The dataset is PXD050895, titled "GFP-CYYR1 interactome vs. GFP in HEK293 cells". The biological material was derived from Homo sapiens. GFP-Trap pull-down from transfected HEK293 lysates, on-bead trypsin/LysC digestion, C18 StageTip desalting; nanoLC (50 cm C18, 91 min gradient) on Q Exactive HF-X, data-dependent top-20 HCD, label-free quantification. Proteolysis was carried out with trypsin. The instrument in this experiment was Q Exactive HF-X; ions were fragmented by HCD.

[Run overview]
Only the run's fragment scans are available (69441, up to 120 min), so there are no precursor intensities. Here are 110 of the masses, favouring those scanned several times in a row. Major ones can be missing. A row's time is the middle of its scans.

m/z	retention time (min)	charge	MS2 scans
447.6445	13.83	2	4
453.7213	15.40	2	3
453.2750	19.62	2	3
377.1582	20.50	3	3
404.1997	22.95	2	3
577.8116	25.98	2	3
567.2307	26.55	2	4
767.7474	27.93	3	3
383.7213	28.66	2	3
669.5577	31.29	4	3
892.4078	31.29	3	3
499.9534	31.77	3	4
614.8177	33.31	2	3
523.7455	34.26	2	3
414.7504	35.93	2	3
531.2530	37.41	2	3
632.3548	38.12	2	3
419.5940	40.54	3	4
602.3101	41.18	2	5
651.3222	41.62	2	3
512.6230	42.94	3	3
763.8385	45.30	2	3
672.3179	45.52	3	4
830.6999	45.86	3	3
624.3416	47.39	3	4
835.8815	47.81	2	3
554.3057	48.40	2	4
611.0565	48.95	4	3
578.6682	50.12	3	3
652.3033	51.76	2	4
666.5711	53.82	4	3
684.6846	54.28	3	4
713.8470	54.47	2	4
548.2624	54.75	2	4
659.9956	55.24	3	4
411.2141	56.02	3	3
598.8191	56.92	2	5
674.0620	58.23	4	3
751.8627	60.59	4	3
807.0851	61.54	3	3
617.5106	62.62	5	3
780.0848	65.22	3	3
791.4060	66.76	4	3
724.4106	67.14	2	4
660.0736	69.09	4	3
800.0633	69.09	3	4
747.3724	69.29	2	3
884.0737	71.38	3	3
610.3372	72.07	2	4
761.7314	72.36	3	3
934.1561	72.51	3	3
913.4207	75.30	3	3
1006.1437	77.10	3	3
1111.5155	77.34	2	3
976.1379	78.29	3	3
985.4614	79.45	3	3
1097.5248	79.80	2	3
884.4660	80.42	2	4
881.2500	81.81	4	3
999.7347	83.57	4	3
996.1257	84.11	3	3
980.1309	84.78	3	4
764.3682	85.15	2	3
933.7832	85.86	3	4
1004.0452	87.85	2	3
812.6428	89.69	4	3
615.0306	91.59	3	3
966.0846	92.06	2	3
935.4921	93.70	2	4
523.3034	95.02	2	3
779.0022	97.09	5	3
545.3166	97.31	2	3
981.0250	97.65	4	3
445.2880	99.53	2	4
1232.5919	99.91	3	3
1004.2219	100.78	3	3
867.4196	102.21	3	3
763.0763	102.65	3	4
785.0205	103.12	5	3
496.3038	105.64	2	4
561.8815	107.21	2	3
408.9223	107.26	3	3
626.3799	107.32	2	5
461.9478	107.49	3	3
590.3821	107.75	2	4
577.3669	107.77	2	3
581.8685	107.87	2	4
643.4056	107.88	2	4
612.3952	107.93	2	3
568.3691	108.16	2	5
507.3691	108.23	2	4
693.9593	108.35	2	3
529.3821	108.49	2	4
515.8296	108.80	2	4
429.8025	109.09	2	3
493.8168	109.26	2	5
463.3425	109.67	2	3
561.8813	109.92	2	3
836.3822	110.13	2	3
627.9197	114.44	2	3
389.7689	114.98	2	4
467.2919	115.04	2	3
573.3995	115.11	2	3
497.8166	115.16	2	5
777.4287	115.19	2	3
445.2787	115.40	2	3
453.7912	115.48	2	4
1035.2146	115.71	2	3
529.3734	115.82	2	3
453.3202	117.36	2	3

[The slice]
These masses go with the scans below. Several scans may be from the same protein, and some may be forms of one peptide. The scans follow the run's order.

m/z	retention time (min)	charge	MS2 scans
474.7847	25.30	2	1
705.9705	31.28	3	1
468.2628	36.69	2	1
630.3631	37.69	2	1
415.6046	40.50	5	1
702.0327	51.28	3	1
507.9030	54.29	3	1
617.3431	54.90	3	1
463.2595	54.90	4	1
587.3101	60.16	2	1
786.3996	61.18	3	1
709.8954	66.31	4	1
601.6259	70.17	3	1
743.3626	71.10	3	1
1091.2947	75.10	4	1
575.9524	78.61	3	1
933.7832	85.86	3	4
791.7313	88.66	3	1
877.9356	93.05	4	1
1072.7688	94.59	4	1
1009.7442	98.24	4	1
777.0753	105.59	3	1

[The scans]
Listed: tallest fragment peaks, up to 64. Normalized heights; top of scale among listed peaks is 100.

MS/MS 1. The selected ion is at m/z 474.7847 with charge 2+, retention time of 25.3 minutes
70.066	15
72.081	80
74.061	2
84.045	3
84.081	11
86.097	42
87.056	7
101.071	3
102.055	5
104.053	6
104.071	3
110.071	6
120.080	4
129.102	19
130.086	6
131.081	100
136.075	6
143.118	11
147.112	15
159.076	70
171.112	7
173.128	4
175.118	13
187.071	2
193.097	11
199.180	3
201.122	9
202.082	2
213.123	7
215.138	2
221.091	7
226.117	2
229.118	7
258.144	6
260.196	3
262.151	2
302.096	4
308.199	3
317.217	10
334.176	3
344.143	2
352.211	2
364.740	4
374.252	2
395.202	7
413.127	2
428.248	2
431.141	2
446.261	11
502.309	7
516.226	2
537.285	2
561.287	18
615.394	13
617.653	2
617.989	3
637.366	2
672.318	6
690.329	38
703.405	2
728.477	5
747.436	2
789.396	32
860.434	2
Annotated peaks: 84.045 [Imm-Q-NH3] | 84.081 [Imm-K-NH3] | 86.097 [Imm-L/I] | 101.071 [Imm-Q] | 136.075 [Imm-Y] | 175.118 [y(1)] | 193.097 [a(2)] | 221.091 [b(2)] | 308.199 [y(5)²⁺] | 334.176 [b(3)] | 364.740 [y(6)²⁺] | 374.252 [y(3)] | 502.309 [y(4)] | 615.394 [y(5)] | 728.477 [y(6)]
Hits:
1) GYILQAKR (confidence 98%)
Likely also present: SAVEDEGLK, charge 2, m/z 474.24; its peaks: 147.112 [y(1)] | 159.076 [b(2)] | 258.144 [b(3)] | 260.196 [y(2)] | 317.217 [y(3)] | 446.261 [y(4)] | 561.287 [y(5)] | 690.329 [y(6)] | 789.396 [y(7)] | 860.434 [y(8)]

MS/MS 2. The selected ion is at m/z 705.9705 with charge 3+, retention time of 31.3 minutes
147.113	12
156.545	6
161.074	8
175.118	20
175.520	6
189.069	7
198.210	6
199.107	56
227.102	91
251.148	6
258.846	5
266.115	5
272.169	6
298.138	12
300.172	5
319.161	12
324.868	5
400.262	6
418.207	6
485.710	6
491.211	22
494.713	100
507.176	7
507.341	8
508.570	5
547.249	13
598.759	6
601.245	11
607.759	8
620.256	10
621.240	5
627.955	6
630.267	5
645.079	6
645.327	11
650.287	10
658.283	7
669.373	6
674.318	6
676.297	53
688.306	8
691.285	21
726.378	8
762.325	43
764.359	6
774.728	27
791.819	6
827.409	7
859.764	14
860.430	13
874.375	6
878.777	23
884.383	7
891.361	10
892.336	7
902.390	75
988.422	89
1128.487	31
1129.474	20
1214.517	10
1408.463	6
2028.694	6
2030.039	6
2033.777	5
Annotated peaks: 147.113 [y(1)] | 199.107 [b(2)-NH3] | 227.102 [internal-EP] | 298.138 [internal-PEA] | 319.161 [y(3)] | 418.207 [b(4)] | 485.710 [y(10)-H2O²⁺] | 491.211 [y(5)] | 494.713 [y(10)²⁺] | 547.249 [b(5)] | 598.759 [y(12)-H2O²⁺] | 607.759 [y(12)²⁺] | 620.256 [y(6)] | 658.283 [b(6)-H2O] | 676.297 [b(6)] | 691.285 [y(7)] | 762.325 [y(8)] | 884.383 [b(8)-H2O] | 891.361 [y(9)] | 902.390 [b(8)] | 988.422 [y(10)] | 1128.487 [b(10)] | 1214.517 [y(12)]
Hits:
1) KSCVEEPEPEPEAAEGDGDK (confidence 99%)

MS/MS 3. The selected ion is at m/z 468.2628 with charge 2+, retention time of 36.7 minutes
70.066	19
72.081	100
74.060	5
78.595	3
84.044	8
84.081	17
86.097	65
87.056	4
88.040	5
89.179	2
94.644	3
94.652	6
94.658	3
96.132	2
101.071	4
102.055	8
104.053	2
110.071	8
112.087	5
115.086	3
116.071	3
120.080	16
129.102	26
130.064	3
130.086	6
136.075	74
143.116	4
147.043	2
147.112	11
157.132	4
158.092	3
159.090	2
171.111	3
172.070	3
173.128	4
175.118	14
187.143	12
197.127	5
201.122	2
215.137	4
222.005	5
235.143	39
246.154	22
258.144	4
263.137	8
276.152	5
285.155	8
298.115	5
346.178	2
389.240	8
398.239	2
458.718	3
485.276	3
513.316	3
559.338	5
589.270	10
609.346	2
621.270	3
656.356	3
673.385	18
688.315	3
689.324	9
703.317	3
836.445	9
Annotated peaks: 72.081 [Imm-V] | 84.044 [Imm-E-H2O] | 84.081 [Imm-K-NH3] | 86.097 [Imm-L/I] | 87.056 [Imm-N] | 102.055 [Imm-E] | 129.102 [y(1)-H2O] | 130.086 [y(1)-NH3] | 136.075 [Imm-Y] | 143.116 [internal-GI-CO] | 147.112 [y(1)] | 171.111 [internal-GI] | 172.070 [internal-NG] | 235.143 [a(2)] | 258.144 [y(2)-H2O] | 263.137 [b(2)] | 276.152 [y(2)] | 285.155 [internal-NGI] | 389.240 [y(3)] | 398.239 [internal-NGIL] | 559.338 [y(5)] | 656.356 [y(6)-NH3] | 673.385 [y(6)] | 836.445 [y(7)]
Hits:
1) VYNGILEK (confidence 99%)

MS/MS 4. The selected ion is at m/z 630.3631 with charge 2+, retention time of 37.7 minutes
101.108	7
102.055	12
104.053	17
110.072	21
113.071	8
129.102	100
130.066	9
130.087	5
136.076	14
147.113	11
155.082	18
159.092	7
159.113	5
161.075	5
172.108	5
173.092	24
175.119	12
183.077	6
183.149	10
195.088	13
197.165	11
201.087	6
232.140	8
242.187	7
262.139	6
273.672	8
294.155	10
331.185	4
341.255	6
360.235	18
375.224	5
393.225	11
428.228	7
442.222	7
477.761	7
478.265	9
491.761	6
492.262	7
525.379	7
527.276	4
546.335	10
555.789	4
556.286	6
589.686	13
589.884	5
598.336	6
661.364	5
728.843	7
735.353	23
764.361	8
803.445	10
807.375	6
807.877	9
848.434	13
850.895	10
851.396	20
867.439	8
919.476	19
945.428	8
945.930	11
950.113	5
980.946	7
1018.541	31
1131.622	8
Annotated peaks: 101.108 [a(1)] | 129.102 [y(1)-H2O] | 130.087 [y(1)-NH3] | 147.113 [y(1)] | 242.187 [b(2)] | 262.139 [y(2)] | 341.255 [b(3)] | 375.224 [y(3)] | 525.379 [b(5)] | 735.353 [y(7)] | 848.434 [y(8)] | 919.476 [y(9)] | 1018.541 [y(10)] | 1131.622 [y(11)]
Hits:
1) KIVAIGTSDLDK (confidence 99%)

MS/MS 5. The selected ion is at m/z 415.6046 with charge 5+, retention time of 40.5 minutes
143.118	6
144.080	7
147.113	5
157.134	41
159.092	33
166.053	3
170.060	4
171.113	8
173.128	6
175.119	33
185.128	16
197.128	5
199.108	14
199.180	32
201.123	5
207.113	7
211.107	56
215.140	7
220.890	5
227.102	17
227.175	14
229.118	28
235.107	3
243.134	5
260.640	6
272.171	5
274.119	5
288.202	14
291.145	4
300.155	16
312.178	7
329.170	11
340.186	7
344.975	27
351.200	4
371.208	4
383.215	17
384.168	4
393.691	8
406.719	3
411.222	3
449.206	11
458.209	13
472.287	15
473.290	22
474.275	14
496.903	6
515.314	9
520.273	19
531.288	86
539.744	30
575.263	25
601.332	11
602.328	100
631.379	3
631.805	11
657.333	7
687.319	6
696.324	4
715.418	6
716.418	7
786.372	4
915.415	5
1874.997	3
Annotated peaks: 157.134 [a(2)] | 159.092 [Imm-W] | 175.119 [y(1)] | 185.128 [b(2)] | 260.640 [y(4)²⁺] | 312.178 [y(2)] | 329.170 [y(5)²⁺] | 340.186 [internal-PEL] | 371.208 [b(3)] | 383.215 [y(3)] | 393.691 [y(6)²⁺] | 411.222 [internal-PELA] | 449.206 [y(7)-H2O²⁺] | 458.209 [y(7)²⁺] | 496.903 [y(12)³⁺] | 520.273 [y(4)] | 539.744 [y(8)²⁺] | 575.263 [y(9)²⁺] | 631.805 [y(10)²⁺] | 657.333 [y(5)] | 687.319 [y(11)-H2O²⁺] | 696.324 [y(11)²⁺] | 786.372 [y(6)] | 915.415 [y(7)]
Hits:
1) AIWSQPELAYEEHHAHR (confidence 99%)

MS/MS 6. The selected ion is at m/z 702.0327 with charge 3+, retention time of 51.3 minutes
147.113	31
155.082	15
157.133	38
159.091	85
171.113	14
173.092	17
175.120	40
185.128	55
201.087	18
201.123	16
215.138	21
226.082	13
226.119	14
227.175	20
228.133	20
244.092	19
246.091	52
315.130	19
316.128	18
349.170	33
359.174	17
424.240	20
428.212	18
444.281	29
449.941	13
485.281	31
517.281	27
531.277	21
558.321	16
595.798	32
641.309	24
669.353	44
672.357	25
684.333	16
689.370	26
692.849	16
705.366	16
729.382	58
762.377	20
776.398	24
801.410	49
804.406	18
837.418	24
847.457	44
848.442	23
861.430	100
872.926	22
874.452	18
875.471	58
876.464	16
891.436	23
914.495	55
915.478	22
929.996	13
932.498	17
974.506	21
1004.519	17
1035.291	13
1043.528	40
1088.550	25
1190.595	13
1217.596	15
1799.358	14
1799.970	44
Annotated peaks: 147.113 [y(1)] | 159.091 [Imm-W] | 444.281 [y(4)] | 531.277 [b(9)²⁺] | 558.321 [y(5)] | 595.798 [b(10)²⁺] | 672.357 [y(6)] | 705.366 [b(6)] | 762.377 [b(7)] | 801.410 [y(7)] | 872.926 [y(15)-H2O²⁺] | 875.471 [b(8)] | 914.495 [y(8)] | 974.506 [y(17)²⁺] | 1043.528 [y(9)] | 1190.595 [b(10)]
Hits:
1) RKGFSEGLWEIENNPTVK (confidence 99%)

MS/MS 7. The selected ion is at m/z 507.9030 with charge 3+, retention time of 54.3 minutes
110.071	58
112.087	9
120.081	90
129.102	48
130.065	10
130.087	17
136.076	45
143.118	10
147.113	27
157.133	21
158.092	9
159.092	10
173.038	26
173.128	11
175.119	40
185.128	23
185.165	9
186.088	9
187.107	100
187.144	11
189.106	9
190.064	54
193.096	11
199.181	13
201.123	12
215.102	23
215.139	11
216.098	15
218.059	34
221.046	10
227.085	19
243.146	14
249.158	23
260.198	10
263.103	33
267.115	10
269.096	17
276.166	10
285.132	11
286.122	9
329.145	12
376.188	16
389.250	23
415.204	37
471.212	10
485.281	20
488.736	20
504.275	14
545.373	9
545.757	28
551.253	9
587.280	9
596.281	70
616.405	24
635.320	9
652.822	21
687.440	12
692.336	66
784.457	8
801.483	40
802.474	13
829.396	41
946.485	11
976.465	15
Annotated peaks: 110.071 [Imm-H] | 112.087 [Imm-R-NH3] | 120.081 [Imm-F] | 158.092 [y(1)-NH3] | 175.119 [y(1)] | 187.144 [internal-LT-CO] | 190.064 [a(2)] | 215.139 [internal-LT] | 216.098 [internal-TN] | 218.059 [b(2)] | 276.166 [y(2)] | 285.132 [internal-FH] | 389.250 [y(3)] | 415.204 [y(7)²⁺] | 488.736 [y(8)²⁺] | 504.275 [y(4)] | 545.757 [y(9)²⁺] | 587.280 [y(10)-H2O²⁺] | 596.281 [y(10)²⁺] | 635.320 [y(5)] | 652.822 [y(11)²⁺] | 692.336 [y(6)] | 829.396 [y(7)] | 976.465 [y(8)]
Hits:
1) NCLTNFHGMDLTR (confidence 99%)

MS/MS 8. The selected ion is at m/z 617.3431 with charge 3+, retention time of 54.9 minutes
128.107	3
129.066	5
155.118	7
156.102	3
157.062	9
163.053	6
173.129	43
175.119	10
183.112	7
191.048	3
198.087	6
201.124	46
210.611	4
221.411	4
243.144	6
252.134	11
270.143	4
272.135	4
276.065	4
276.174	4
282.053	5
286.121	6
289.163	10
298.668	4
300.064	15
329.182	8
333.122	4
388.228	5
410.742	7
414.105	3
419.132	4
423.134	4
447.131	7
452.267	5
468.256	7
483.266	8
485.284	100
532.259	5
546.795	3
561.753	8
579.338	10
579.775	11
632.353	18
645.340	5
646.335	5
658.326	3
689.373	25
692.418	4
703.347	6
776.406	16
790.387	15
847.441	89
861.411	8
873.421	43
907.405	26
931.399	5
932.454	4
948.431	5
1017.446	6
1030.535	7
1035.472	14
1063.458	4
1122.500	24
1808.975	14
Annotated peaks: 175.119 [y(1)] | 410.742 [b(7)²⁺] | 532.259 [y(4)] | 546.795 [b(10)²⁺] | 579.338 [b(5)] | 645.340 [y(5)] | 692.418 [b(6)] | 1030.535 [y(9)]
Hits:
1) ARTLHLQTGNLLNWGR (confidence 90%)

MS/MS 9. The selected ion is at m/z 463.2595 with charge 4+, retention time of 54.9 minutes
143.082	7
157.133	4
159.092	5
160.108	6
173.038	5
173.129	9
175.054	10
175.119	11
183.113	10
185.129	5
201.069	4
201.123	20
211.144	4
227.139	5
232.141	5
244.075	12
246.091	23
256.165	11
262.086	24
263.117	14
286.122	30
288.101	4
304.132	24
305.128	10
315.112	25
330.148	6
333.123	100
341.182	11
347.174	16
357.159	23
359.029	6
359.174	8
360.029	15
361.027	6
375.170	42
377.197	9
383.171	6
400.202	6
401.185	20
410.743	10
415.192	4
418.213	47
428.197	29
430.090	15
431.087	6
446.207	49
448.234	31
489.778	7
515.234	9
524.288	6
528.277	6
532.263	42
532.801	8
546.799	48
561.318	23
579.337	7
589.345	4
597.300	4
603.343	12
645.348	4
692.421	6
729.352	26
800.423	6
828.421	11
The same neutral mass as scan 8, at another charge and at about the same time. Shared peaks include scan 8's b(5), b(6), b(7)²⁺, b(10)²⁺, y(1), y(4) and y(5).
Annotated peaks: 159.092 [Imm-W] | 175.119 [y(1)] | 232.141 [y(2)] | 410.743 [b(7)²⁺] | 489.778 [b(9)²⁺] | 515.234 [y(4)-NH3] | 532.263 [y(4)] | 546.799 [b(10)²⁺] | 579.337 [b(5)] | 603.343 [b(11)²⁺] | 645.348 [y(5)] | 692.421 [b(6)]
Hits:
1) ARTLHLQTGNLLNWGR (confidence 99%)

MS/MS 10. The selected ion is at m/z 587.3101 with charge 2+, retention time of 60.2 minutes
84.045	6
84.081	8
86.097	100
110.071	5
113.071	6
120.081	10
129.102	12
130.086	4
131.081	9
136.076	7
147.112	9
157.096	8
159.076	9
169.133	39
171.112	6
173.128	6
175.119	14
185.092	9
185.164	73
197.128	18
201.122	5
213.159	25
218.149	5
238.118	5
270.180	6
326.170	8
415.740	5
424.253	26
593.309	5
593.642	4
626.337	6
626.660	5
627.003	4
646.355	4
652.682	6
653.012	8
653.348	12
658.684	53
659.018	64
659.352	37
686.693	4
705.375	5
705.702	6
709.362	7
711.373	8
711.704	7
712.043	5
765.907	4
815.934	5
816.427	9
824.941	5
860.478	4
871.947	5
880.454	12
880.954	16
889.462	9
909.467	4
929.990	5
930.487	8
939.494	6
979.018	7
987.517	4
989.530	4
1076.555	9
Annotated peaks: 84.045 [Imm-E-H2O] | 84.081 [Imm-K-NH3] | 86.097 [Imm-L/I] | 129.102 [y(1)-H2O] | 130.086 [y(1)-NH3] | 147.112 [y(1)] | 157.096 [a(2)] | 185.092 [b(2)] | 201.122 [y(2)-NH3] | 218.149 [y(2)] | 646.355 [y(5)] | 860.478 [y(7)] | 989.530 [y(8)] | 1076.555 [y(9)]
Hits:
1) PSETLWEIAK (confidence 99%)

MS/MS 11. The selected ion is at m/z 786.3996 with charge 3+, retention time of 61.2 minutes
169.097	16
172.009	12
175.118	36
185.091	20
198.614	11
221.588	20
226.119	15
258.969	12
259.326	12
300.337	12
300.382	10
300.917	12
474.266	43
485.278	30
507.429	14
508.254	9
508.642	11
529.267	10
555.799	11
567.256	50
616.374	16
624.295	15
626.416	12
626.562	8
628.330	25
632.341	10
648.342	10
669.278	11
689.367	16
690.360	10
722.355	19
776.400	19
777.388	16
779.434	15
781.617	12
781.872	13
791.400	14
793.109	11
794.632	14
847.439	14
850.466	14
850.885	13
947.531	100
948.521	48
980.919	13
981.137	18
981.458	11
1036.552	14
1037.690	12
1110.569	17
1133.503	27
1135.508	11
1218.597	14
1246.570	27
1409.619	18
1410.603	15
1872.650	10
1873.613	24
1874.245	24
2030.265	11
Annotated peaks: 185.091 [b(2)] | 474.266 [y(8)²⁺] | 485.278 [y(4)-H2O] | 555.799 [y(9)²⁺] | 567.256 [b(10)²⁺] | 616.374 [y(5)] | 779.434 [y(6)] | 850.466 [y(7)] | 947.531 [y(8)] | 1133.503 [b(10)] | 1246.570 [b(11)]
Hits:
1) SPADQDRFICIYPAYLNNKK via the M+1 peak (confidence 90%)

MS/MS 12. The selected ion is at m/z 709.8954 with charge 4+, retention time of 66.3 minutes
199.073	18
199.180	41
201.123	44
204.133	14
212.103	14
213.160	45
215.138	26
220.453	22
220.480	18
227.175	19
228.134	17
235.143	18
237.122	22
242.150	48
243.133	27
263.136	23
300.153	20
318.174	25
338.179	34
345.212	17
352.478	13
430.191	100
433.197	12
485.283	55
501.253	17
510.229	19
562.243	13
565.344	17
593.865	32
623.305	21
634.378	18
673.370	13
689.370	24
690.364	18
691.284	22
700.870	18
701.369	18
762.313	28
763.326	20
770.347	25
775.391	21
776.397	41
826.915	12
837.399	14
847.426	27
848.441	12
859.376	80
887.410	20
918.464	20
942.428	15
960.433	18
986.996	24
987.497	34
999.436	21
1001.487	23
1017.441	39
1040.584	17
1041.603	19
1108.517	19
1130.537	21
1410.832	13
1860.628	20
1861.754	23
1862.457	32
Annotated peaks: 204.133 [y(2)] | 242.150 [b(3)] | 300.153 [internal-LEG] | 318.174 [y(4)] | 430.191 [y(9)²⁺] | 433.197 [y(5)] | 562.243 [y(6)] | 691.284 [y(7)] | 762.313 [y(8)] | 859.376 [y(9)] | 960.433 [y(10)] | 999.436 [y(11)-H2O] | 1017.441 [y(11)] | 1130.537 [y(12)]
Hits:
1) GALEGLPRPPPPVKVVVLGTPAEEDGGGK (confidence 90%)

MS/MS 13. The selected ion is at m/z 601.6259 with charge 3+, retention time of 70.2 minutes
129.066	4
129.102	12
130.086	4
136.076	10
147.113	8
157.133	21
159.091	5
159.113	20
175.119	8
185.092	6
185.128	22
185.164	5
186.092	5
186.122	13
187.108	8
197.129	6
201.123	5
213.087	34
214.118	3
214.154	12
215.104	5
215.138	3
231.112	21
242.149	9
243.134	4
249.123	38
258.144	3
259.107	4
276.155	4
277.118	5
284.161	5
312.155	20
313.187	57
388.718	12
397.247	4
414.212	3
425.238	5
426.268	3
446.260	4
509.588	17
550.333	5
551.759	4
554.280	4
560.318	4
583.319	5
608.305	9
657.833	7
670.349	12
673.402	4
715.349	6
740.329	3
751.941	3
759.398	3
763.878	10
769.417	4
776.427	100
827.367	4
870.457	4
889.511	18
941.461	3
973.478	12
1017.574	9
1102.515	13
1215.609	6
Annotated peaks: 129.102 [y(1)-H2O] | 130.086 [y(1)-NH3] | 147.113 [y(1)] | 249.123 [a(2)] | 258.144 [y(2)-H2O] | 259.107 [b(2)-H2O] | 276.155 [y(2)] | 277.118 [b(2)] | 312.155 [internal-PDV] | 425.238 [internal-PDVL] | 446.260 [y(4)] | 509.588 [y(14)³⁺] | 551.759 [y(10)²⁺] | 554.280 [internal-PDVLE] | 583.319 [y(5)] | 608.305 [y(11)²⁺] | 657.833 [y(12)²⁺] | 670.349 [y(6)] | 715.349 [y(13)²⁺] | 763.878 [y(14)²⁺] | 769.417 [y(7)] | 870.457 [y(8)] | 973.478 [y(9)] | 1102.515 [y(10)] | 1215.609 [y(11)]
Hits:
1) EFPDVLECTVSHAVEK (confidence 99%)
Likely also present: ALQIPEVYLR, charge 2, m/z 601.35; its peaks: 175.119 [y(1)] | 185.128 [b(2)] | 313.187 [b(3)] | 426.268 [b(4)] | 550.333 [y(4)] | 776.427 [y(6)] | 889.511 [y(7)] | 1017.574 [y(8)]

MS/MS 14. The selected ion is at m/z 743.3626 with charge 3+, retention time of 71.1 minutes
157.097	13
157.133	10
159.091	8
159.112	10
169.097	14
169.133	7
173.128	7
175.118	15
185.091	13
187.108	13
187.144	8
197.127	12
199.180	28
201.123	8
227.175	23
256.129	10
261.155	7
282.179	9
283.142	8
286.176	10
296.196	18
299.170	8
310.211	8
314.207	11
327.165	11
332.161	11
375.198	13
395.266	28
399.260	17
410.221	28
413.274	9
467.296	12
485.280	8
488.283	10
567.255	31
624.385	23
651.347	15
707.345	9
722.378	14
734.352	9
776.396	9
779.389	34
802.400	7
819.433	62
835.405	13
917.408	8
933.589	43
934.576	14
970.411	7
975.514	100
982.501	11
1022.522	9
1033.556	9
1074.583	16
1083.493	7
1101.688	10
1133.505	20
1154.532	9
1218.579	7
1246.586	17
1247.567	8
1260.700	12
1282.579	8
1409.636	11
Annotated peaks: 157.097 [a(2)] | 185.091 [b(2)] | 256.129 [b(3)] | 261.155 [y(2)] | 332.161 [internal-YPA] | 375.198 [y(3)] | 410.221 [y(7)²⁺] | 488.283 [y(4)] | 567.255 [b(10)²⁺] | 651.347 [y(5)] | 722.378 [y(6)] | 802.400 [y(7)-NH3] | 819.433 [y(7)] | 917.408 [b(8)] | 982.501 [y(8)] | 1133.505 [b(10)] | 1246.586 [b(11)] | 1409.636 [b(12)]
Hits:
1) SPADQDRFICIYPAYLNNK (confidence 99%)
Likely also present: LLSVVPVPEGYSVK, charge 2, m/z 743.93; its peaks: 227.175 [b(2)] | 314.207 [b(3)] | 413.274 [b(4)] | 779.389 [y(7)] | 975.514 [y(9)] | 1074.583 [y(10)]

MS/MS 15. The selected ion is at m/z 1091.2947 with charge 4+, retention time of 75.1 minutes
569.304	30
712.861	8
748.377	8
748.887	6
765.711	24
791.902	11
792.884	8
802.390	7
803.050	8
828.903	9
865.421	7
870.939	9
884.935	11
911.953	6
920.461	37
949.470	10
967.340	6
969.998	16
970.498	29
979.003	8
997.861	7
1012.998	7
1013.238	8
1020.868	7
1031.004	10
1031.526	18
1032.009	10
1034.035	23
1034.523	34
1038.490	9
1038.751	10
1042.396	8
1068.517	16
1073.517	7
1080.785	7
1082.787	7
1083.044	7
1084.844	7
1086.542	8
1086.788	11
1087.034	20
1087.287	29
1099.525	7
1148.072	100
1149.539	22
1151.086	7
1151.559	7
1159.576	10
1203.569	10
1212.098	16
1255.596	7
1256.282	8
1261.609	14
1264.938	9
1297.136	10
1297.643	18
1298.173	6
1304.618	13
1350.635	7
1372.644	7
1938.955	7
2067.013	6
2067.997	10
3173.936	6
Annotated peaks: 569.304 [y(5)] | 712.861 [b(12)²⁺] | 748.377 [b(13)²⁺] | 765.711 [y(19)³⁺] | 791.902 [b(14)²⁺] | 828.903 [y(14)²⁺] | 884.935 [b(15)²⁺] | 911.953 [b(16)-NH3²⁺] | 920.461 [b(16)²⁺] | 949.470 [y(16)²⁺] | 969.998 [b(17)²⁺] | 970.498 [b(17)²⁺ 13C] | 1031.004 [y(17)²⁺] | 1034.035 [b(18)²⁺] | 1073.517 [b(19)-H2O²⁺] | 1086.542 [parent-H2O⁴⁺] | 1086.788 [parent-NH3⁴⁺] | 1087.034 [parent-NH3⁴⁺ 13C] | 1087.287 [parent-NH3⁴⁺ 13C2] | 1099.525 [y(18)²⁺] | 1148.072 [y(19)²⁺] | 1151.086 [b(20)²⁺] | 1159.576 [b(9)] | 1203.569 [y(20)-NH3²⁺] | 1212.098 [y(20)²⁺] | 1261.609 [y(21)²⁺] | 1264.938 [b(32)³⁺] | 1297.136 [y(22)²⁺] | 1297.643 [y(22)²⁺ 13C] | 1372.644 [b(35)³⁺] | 1938.955 [b(17)] | 2067.013 [b(18)]
Hits:
1) VLTHFFEREPPAASWAVQPHYQLPTAFRAEWEPPEAR via the M+1 peak (confidence 85%)
2) VLTHFFEREPPAASWAVQ(+0.98)PHYQLPTAFRAEWEPPEAR (confidence 5%)

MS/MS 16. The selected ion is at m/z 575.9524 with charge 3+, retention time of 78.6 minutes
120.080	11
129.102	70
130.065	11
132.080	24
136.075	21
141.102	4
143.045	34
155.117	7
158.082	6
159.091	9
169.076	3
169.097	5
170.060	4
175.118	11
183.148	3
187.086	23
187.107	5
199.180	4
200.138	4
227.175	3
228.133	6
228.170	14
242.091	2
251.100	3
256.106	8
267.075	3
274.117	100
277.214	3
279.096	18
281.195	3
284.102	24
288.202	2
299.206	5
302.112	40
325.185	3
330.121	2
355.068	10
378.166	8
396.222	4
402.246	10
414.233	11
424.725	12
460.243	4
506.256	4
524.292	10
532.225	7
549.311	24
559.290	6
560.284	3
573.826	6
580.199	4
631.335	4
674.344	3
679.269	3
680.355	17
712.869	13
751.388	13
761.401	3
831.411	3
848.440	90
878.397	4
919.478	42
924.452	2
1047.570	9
Annotated peaks: 120.080 [Imm-F] | 136.075 [Imm-Y] | 141.102 [internal-AP-CO] | 159.091 [Imm-W] | 169.097 [internal-AP] | 175.118 [y(1)] | 200.138 [internal-KA] | 228.133 [internal-NI] | 228.170 [internal-VK] | 251.100 [internal-YD-CO] | 274.117 [a(2)] | 279.096 [internal-YD] | 284.102 [b(2)-H2O] | 288.202 [y(2)] | 299.206 [internal-VKA] | 302.112 [b(2)] | 378.166 [internal-YDV] | 402.246 [y(3)] | 414.233 [internal-DVKA] | 424.725 [y(7)²⁺] | 460.243 [y(8)²⁺] | 506.256 [internal-YDVK] | 524.292 [y(9)²⁺] | 549.311 [y(4)] | 573.826 [y(10)²⁺] | 580.199 [b(4)] | 631.335 [y(11)²⁺] | 679.269 [b(5)] | 680.355 [y(5)] | 712.869 [y(12)²⁺] | 751.388 [y(6)] | 831.411 [y(7)-NH3] | 848.440 [y(7)] | 878.397 [b(7)] | 919.478 [y(8)] | 1047.570 [y(9)]
Hits:
1) DWYDVKAPAMFNIR (confidence 99%)

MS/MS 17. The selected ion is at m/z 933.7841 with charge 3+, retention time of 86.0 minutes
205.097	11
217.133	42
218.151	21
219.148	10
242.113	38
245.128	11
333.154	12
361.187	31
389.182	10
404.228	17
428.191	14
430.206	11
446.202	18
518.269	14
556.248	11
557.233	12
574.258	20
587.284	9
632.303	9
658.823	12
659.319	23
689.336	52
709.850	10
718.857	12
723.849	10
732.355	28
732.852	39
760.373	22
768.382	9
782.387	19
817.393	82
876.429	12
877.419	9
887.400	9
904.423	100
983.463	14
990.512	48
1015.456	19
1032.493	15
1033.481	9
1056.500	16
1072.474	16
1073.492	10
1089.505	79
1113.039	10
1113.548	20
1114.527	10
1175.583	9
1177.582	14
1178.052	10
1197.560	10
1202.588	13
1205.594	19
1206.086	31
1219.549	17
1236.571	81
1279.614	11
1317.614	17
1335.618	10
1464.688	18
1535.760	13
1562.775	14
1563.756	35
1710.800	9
Annotated peaks: 205.097 [internal-FG] | 217.133 [internal-PF-CO] | 218.151 [y(2)] | 242.113 [b(3)] | 245.128 [internal-PF] | 333.154 [internal-FGQ] | 361.187 [a(4)] | 389.182 [b(4)] | 404.228 [y(3)] | 428.191 [b(5)-H2O] | 430.206 [internal-PFGQ] | 446.202 [b(5)] | 518.269 [y(4)] | 556.248 [b(6)-H2O] | 557.233 [b(6)-NH3] | 574.258 [b(6)] | 632.303 [y(5)] | 658.823 [b(12)²⁺] | 659.319 [y(13)-H2O²⁺] | 689.336 [y(6)] | 723.849 [b(13)-NH3²⁺] | 732.355 [b(13)²⁺] | 732.852 [y(14)-H2O²⁺] | 760.373 [y(7)] | 817.393 [y(8)] | 887.400 [y(9)-NH3] | 904.423 [y(9)] | 990.512 [b(9)] | 1015.456 [y(10)-NH3] | 1032.493 [y(10)] | 1056.500 [y(19)²⁺] | 1072.474 [y(11)-NH3] | 1089.505 [y(11)] | 1113.039 [y(20)²⁺] | 1113.548 [y(20)²⁺ 13C] | 1202.588 [b(11)] | 1205.594 [y(22)²⁺] | 1206.086 [y(22)²⁺ 13C] | 1219.549 [y(12)-NH3] | 1236.571 [y(12)] | 1317.614 [y(13)-H2O] | 1335.618 [y(13)] | 1464.688 [y(14)-H2O] | 1562.775 [b(14)]
Hits:
1) SGPFGQIFRPDNFVFGQSGAGNNWAK via the M+1 peak (confidence 90%)

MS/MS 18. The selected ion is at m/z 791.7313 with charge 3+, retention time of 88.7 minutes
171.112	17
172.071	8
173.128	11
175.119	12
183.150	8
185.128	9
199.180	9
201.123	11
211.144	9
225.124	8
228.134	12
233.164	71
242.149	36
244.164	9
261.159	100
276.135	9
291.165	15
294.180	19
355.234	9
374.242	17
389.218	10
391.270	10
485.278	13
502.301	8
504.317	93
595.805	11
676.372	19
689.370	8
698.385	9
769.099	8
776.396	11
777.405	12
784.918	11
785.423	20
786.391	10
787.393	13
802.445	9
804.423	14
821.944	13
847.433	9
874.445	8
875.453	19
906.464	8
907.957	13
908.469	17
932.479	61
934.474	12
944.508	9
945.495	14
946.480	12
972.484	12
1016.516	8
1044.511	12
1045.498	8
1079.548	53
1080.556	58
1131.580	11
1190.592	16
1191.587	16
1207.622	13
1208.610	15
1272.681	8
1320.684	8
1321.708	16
Annotated peaks: 171.112 [b(2)] | 291.165 [y(3)] | 698.385 [y(6)] | 784.918 [y(14)-NH3²⁺] | 785.423 [y(14)-NH3²⁺ 13C] | 821.944 [y(15)²⁺] | 907.957 [y(17)²⁺] | 944.508 [y(8)] | 972.484 [y(18)²⁺] | 1044.511 [y(20)²⁺] | 1272.681 [y(11)]
Hits:
1) GINGSEGDGAEIAEKFVFFIGSK via the M+1 peak (confidence 90%)

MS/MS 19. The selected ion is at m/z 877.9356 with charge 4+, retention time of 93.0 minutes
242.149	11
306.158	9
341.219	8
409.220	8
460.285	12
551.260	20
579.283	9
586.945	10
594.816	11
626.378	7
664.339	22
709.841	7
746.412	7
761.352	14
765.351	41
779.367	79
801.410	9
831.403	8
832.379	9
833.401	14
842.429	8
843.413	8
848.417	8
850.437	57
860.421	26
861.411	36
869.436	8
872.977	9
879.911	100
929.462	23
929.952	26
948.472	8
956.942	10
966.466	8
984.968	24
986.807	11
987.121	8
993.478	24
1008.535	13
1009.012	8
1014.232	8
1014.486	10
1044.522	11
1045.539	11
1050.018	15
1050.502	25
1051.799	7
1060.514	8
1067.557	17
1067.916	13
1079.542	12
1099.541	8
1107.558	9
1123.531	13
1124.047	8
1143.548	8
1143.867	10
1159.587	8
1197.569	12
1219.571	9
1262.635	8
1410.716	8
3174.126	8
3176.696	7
Annotated peaks: 341.219 [internal-IQV] | 460.285 [y(4)] | 586.945 [y(16)³⁺] | 594.816 [y(11)²⁺] | 709.841 [y(13)²⁺] | 842.429 [y(8)-H2O] | 843.413 [y(8)-NH3] | 879.911 [y(16)²⁺] | 984.968 [y(18)-NH3²⁺] | 993.478 [y(18)²⁺] | 1044.522 [b(10)] | 1050.018 [y(19)²⁺] | 1262.635 [b(12)]
Hits:
1) VLPAQATEYAFAFIQVPQDDDARTDAVDSVVR via the M+1 peak (confidence 70%)
2) VLPAQ(+0.98)ATEYAFAFIQVPQDDDARTDAVDSVVR (confidence 5%)

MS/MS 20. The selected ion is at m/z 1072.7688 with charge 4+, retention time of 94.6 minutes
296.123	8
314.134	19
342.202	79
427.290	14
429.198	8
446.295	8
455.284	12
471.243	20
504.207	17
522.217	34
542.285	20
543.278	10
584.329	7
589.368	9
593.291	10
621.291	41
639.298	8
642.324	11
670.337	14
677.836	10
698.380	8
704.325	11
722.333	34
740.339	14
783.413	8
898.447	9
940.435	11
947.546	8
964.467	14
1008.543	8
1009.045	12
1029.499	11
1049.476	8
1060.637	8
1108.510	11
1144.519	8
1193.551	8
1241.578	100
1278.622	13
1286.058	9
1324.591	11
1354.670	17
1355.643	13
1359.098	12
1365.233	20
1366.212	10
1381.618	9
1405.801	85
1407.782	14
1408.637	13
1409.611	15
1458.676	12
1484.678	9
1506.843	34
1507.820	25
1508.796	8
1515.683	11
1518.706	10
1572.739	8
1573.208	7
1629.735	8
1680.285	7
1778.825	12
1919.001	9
Annotated peaks: 342.202 [b(3)] | 427.290 [a(4)] | 446.295 [y(4)] | 455.284 [b(4)] | 471.243 [internal-DLIE] | 584.329 [b(5)] | 621.291 [y(11)²⁺] | 677.836 [y(12)²⁺] | 698.380 [y(6)] | 783.413 [b(8)] | 898.447 [y(8)] | 1029.499 [y(9)] | 1144.519 [y(10)] | 1241.578 [y(11)] | 1278.622 [y(35)³⁺] | 1354.670 [y(12)] | 1359.098 [y(24)²⁺] | 1408.637 [y(25)²⁺] | 1458.676 [b(27)-H2O²⁺] | 1515.683 [y(27)²⁺]
Hits:
1) IDLIEAGAFTNLDVVFM(+15.99)AHPSQENAAYLPDMAEHDVTVK (confidence 90%)
Likely also present: EPPTDVTPTFLTTGVLSTLR, charge 2, m/z 1073.07; its peaks: 589.368 [y(5)] | 639.298 [b(6)] | 740.339 [b(7)] | 947.546 [y(9)] | 1060.637 [y(10)] | 1405.801 [y(13)] | 1506.843 [y(14)]

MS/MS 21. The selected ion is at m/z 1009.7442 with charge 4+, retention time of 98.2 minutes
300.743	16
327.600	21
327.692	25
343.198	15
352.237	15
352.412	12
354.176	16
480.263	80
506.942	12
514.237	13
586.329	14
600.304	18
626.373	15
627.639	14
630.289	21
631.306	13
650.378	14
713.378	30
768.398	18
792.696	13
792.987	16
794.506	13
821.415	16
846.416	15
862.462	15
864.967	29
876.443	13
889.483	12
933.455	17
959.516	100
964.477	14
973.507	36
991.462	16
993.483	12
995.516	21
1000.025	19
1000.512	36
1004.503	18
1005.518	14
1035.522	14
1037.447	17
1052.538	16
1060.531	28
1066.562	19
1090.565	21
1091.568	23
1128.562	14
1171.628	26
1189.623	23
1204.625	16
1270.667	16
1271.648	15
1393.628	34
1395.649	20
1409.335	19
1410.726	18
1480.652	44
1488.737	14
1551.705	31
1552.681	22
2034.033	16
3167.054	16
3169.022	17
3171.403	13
Annotated peaks: 343.198 [b(3)] | 480.263 [y(9)²⁺] | 514.237 [internal-QWAQ] | 600.304 [b(5)] | 650.378 [y(6)] | 713.378 [b(6)] | 862.462 [y(8)] | 876.443 [b(7)] | 959.516 [y(9)] | 1004.503 [b(8)] | 1090.565 [y(10)] | 1091.568 [y(10) 13C] | 1128.562 [b(19)²⁺] | 1171.628 [y(11)-H2O] | 1189.623 [y(11)] | 1395.649 [y(13)] | 1488.737 [b(12)]
Hits:
1) TQLEQLYQWAQVKPNSNQVNLASCCVMPPDLTAFAK (confidence 90%)

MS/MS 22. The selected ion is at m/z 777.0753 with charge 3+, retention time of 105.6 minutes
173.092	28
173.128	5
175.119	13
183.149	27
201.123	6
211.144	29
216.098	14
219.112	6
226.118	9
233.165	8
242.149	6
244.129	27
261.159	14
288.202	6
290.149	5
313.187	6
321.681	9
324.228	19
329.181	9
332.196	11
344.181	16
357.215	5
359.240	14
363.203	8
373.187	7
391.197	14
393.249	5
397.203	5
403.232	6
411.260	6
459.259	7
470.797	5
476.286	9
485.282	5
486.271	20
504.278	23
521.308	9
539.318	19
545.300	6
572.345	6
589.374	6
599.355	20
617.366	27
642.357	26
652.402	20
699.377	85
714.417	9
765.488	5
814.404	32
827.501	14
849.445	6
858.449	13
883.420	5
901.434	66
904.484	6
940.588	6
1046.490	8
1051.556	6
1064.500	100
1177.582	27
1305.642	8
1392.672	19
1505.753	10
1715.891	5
Annotated peaks: 175.119 [y(1)] | 233.165 [a(2)] | 244.129 [y(4)-NH3²⁺] | 261.159 [b(2)] | 290.149 [y(2)] | 373.187 [y(3)-H2O] | 391.197 [y(3)] | 486.271 [y(4)-H2O] | 504.278 [y(4)] | 714.417 [y(6)] | 827.501 [y(7)] | 904.484 [b(16)-H2O²⁺]
Hits:
1) LFPNCVPSFGFRHLLPLTDR (confidence 75%)

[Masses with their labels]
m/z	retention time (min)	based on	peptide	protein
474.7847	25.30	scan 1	GYILQAKR	GCLM
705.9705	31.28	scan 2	KSCVEEPEPEPEAAEGDGDK	HDGF
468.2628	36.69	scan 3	VYNGILEK	STIM2
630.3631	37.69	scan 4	KIVAIGTSDLDK	GCLM
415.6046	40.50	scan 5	AIWSQPELAYEEHHAHR	PM20D2
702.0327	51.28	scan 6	RKGFSEGLWEIENNPTVK	HDGF
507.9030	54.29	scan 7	NCLTNFHGMDLTR	RPS3A
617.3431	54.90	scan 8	ARTLHLQTGNLLNWGR	GCLM
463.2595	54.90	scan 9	ARTLHLQTGNLLNWGR	GCLM
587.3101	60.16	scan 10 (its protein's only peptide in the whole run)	PSETLWEIAK	DYNC2LI1 (rests on one peptide)
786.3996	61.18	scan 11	SPADQDRFICIYPAYLNNKK via the M+1 peak	SRP19
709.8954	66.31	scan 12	GALEGLPRPPPPVKVVVLGTPAEEDGGGK	PM20D2
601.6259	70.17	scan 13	EFPDVLECTVSHAVEK	GCLM
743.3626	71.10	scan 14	SPADQDRFICIYPAYLNNK	SRP19
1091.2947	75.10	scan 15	VLTHFFEREPPAASWAVQPHYQLPTAFRAEWEPPEAR via the M+1 peak	PM20D2
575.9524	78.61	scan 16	DWYDVKAPAMFNIR	RPS3A
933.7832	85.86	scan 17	SGPFGQIFRPDNFVFGQSGAGNNWAK via the M+1 peak	TUBB (or a close relative)
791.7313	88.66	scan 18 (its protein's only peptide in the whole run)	GINGSEGDGAEIAEKFVFFIGSK via the M+1 peak	DYNC2LI1 (rests on one peptide)
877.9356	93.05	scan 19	VLPAQATEYAFAFIQVPQDDDARTDAVDSVVR via the M+1 peak (uncertain)	SND1, if the peptide is right
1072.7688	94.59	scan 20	IDLIEAGAFTNLDVVFM(+15.99)AHPSQENAAYLPDMAEHDVTVK	PM20D2
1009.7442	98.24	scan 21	TQLEQLYQWAQVKPNSNQVNLASCCVMPPDLTAFAK	GCLM
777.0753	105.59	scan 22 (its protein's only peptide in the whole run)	LFPNCVPSFGFRHLLPLTDR (uncertain)	ITGB5, if the peptide is right (rests on one peptide)

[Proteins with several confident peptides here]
- Scans 1, 4, 8, 9, 13 and 21: 5 peptides of Glutamate--cysteine ligase regulatory subunit (GCLM, P48507). These scans cover residues 15-30, 65-80, 158-205 and 264-271 of its 274 residues.
- Scans 2 and 6: 2 peptides of Hepatoma-derived growth factor (HDGF, P51858). These scans cover residues 79-96 and 106-125 of its 240 residues.
- Scans 5, 12, 15 and 20: 4 peptides of Xaa-Arg dipeptidase (PM20D2, Q8IYS1). These scans cover residues 44-97 and 142-209 of its 436 residues.
- Scans 7 and 16: 2 peptides of Small ribosomal subunit protein eS1 (RPS3A, P61247). These scans cover residues 29-42 and 95-107 of its 264 residues.
- Scans 10 and 18: 2 peptides of Cytoplasmic dynein 2 light intermediate chain 1 (DYNC2LI1, Q8TCX1). These scans cover residues 2-11 and 18-40 of its 351 residues.
- Scans 11 and 14: 2 peptides of Signal recognition particle 19 kDa protein (SRP19, P09132). These scans cover residues 8-27 of its 144 residues.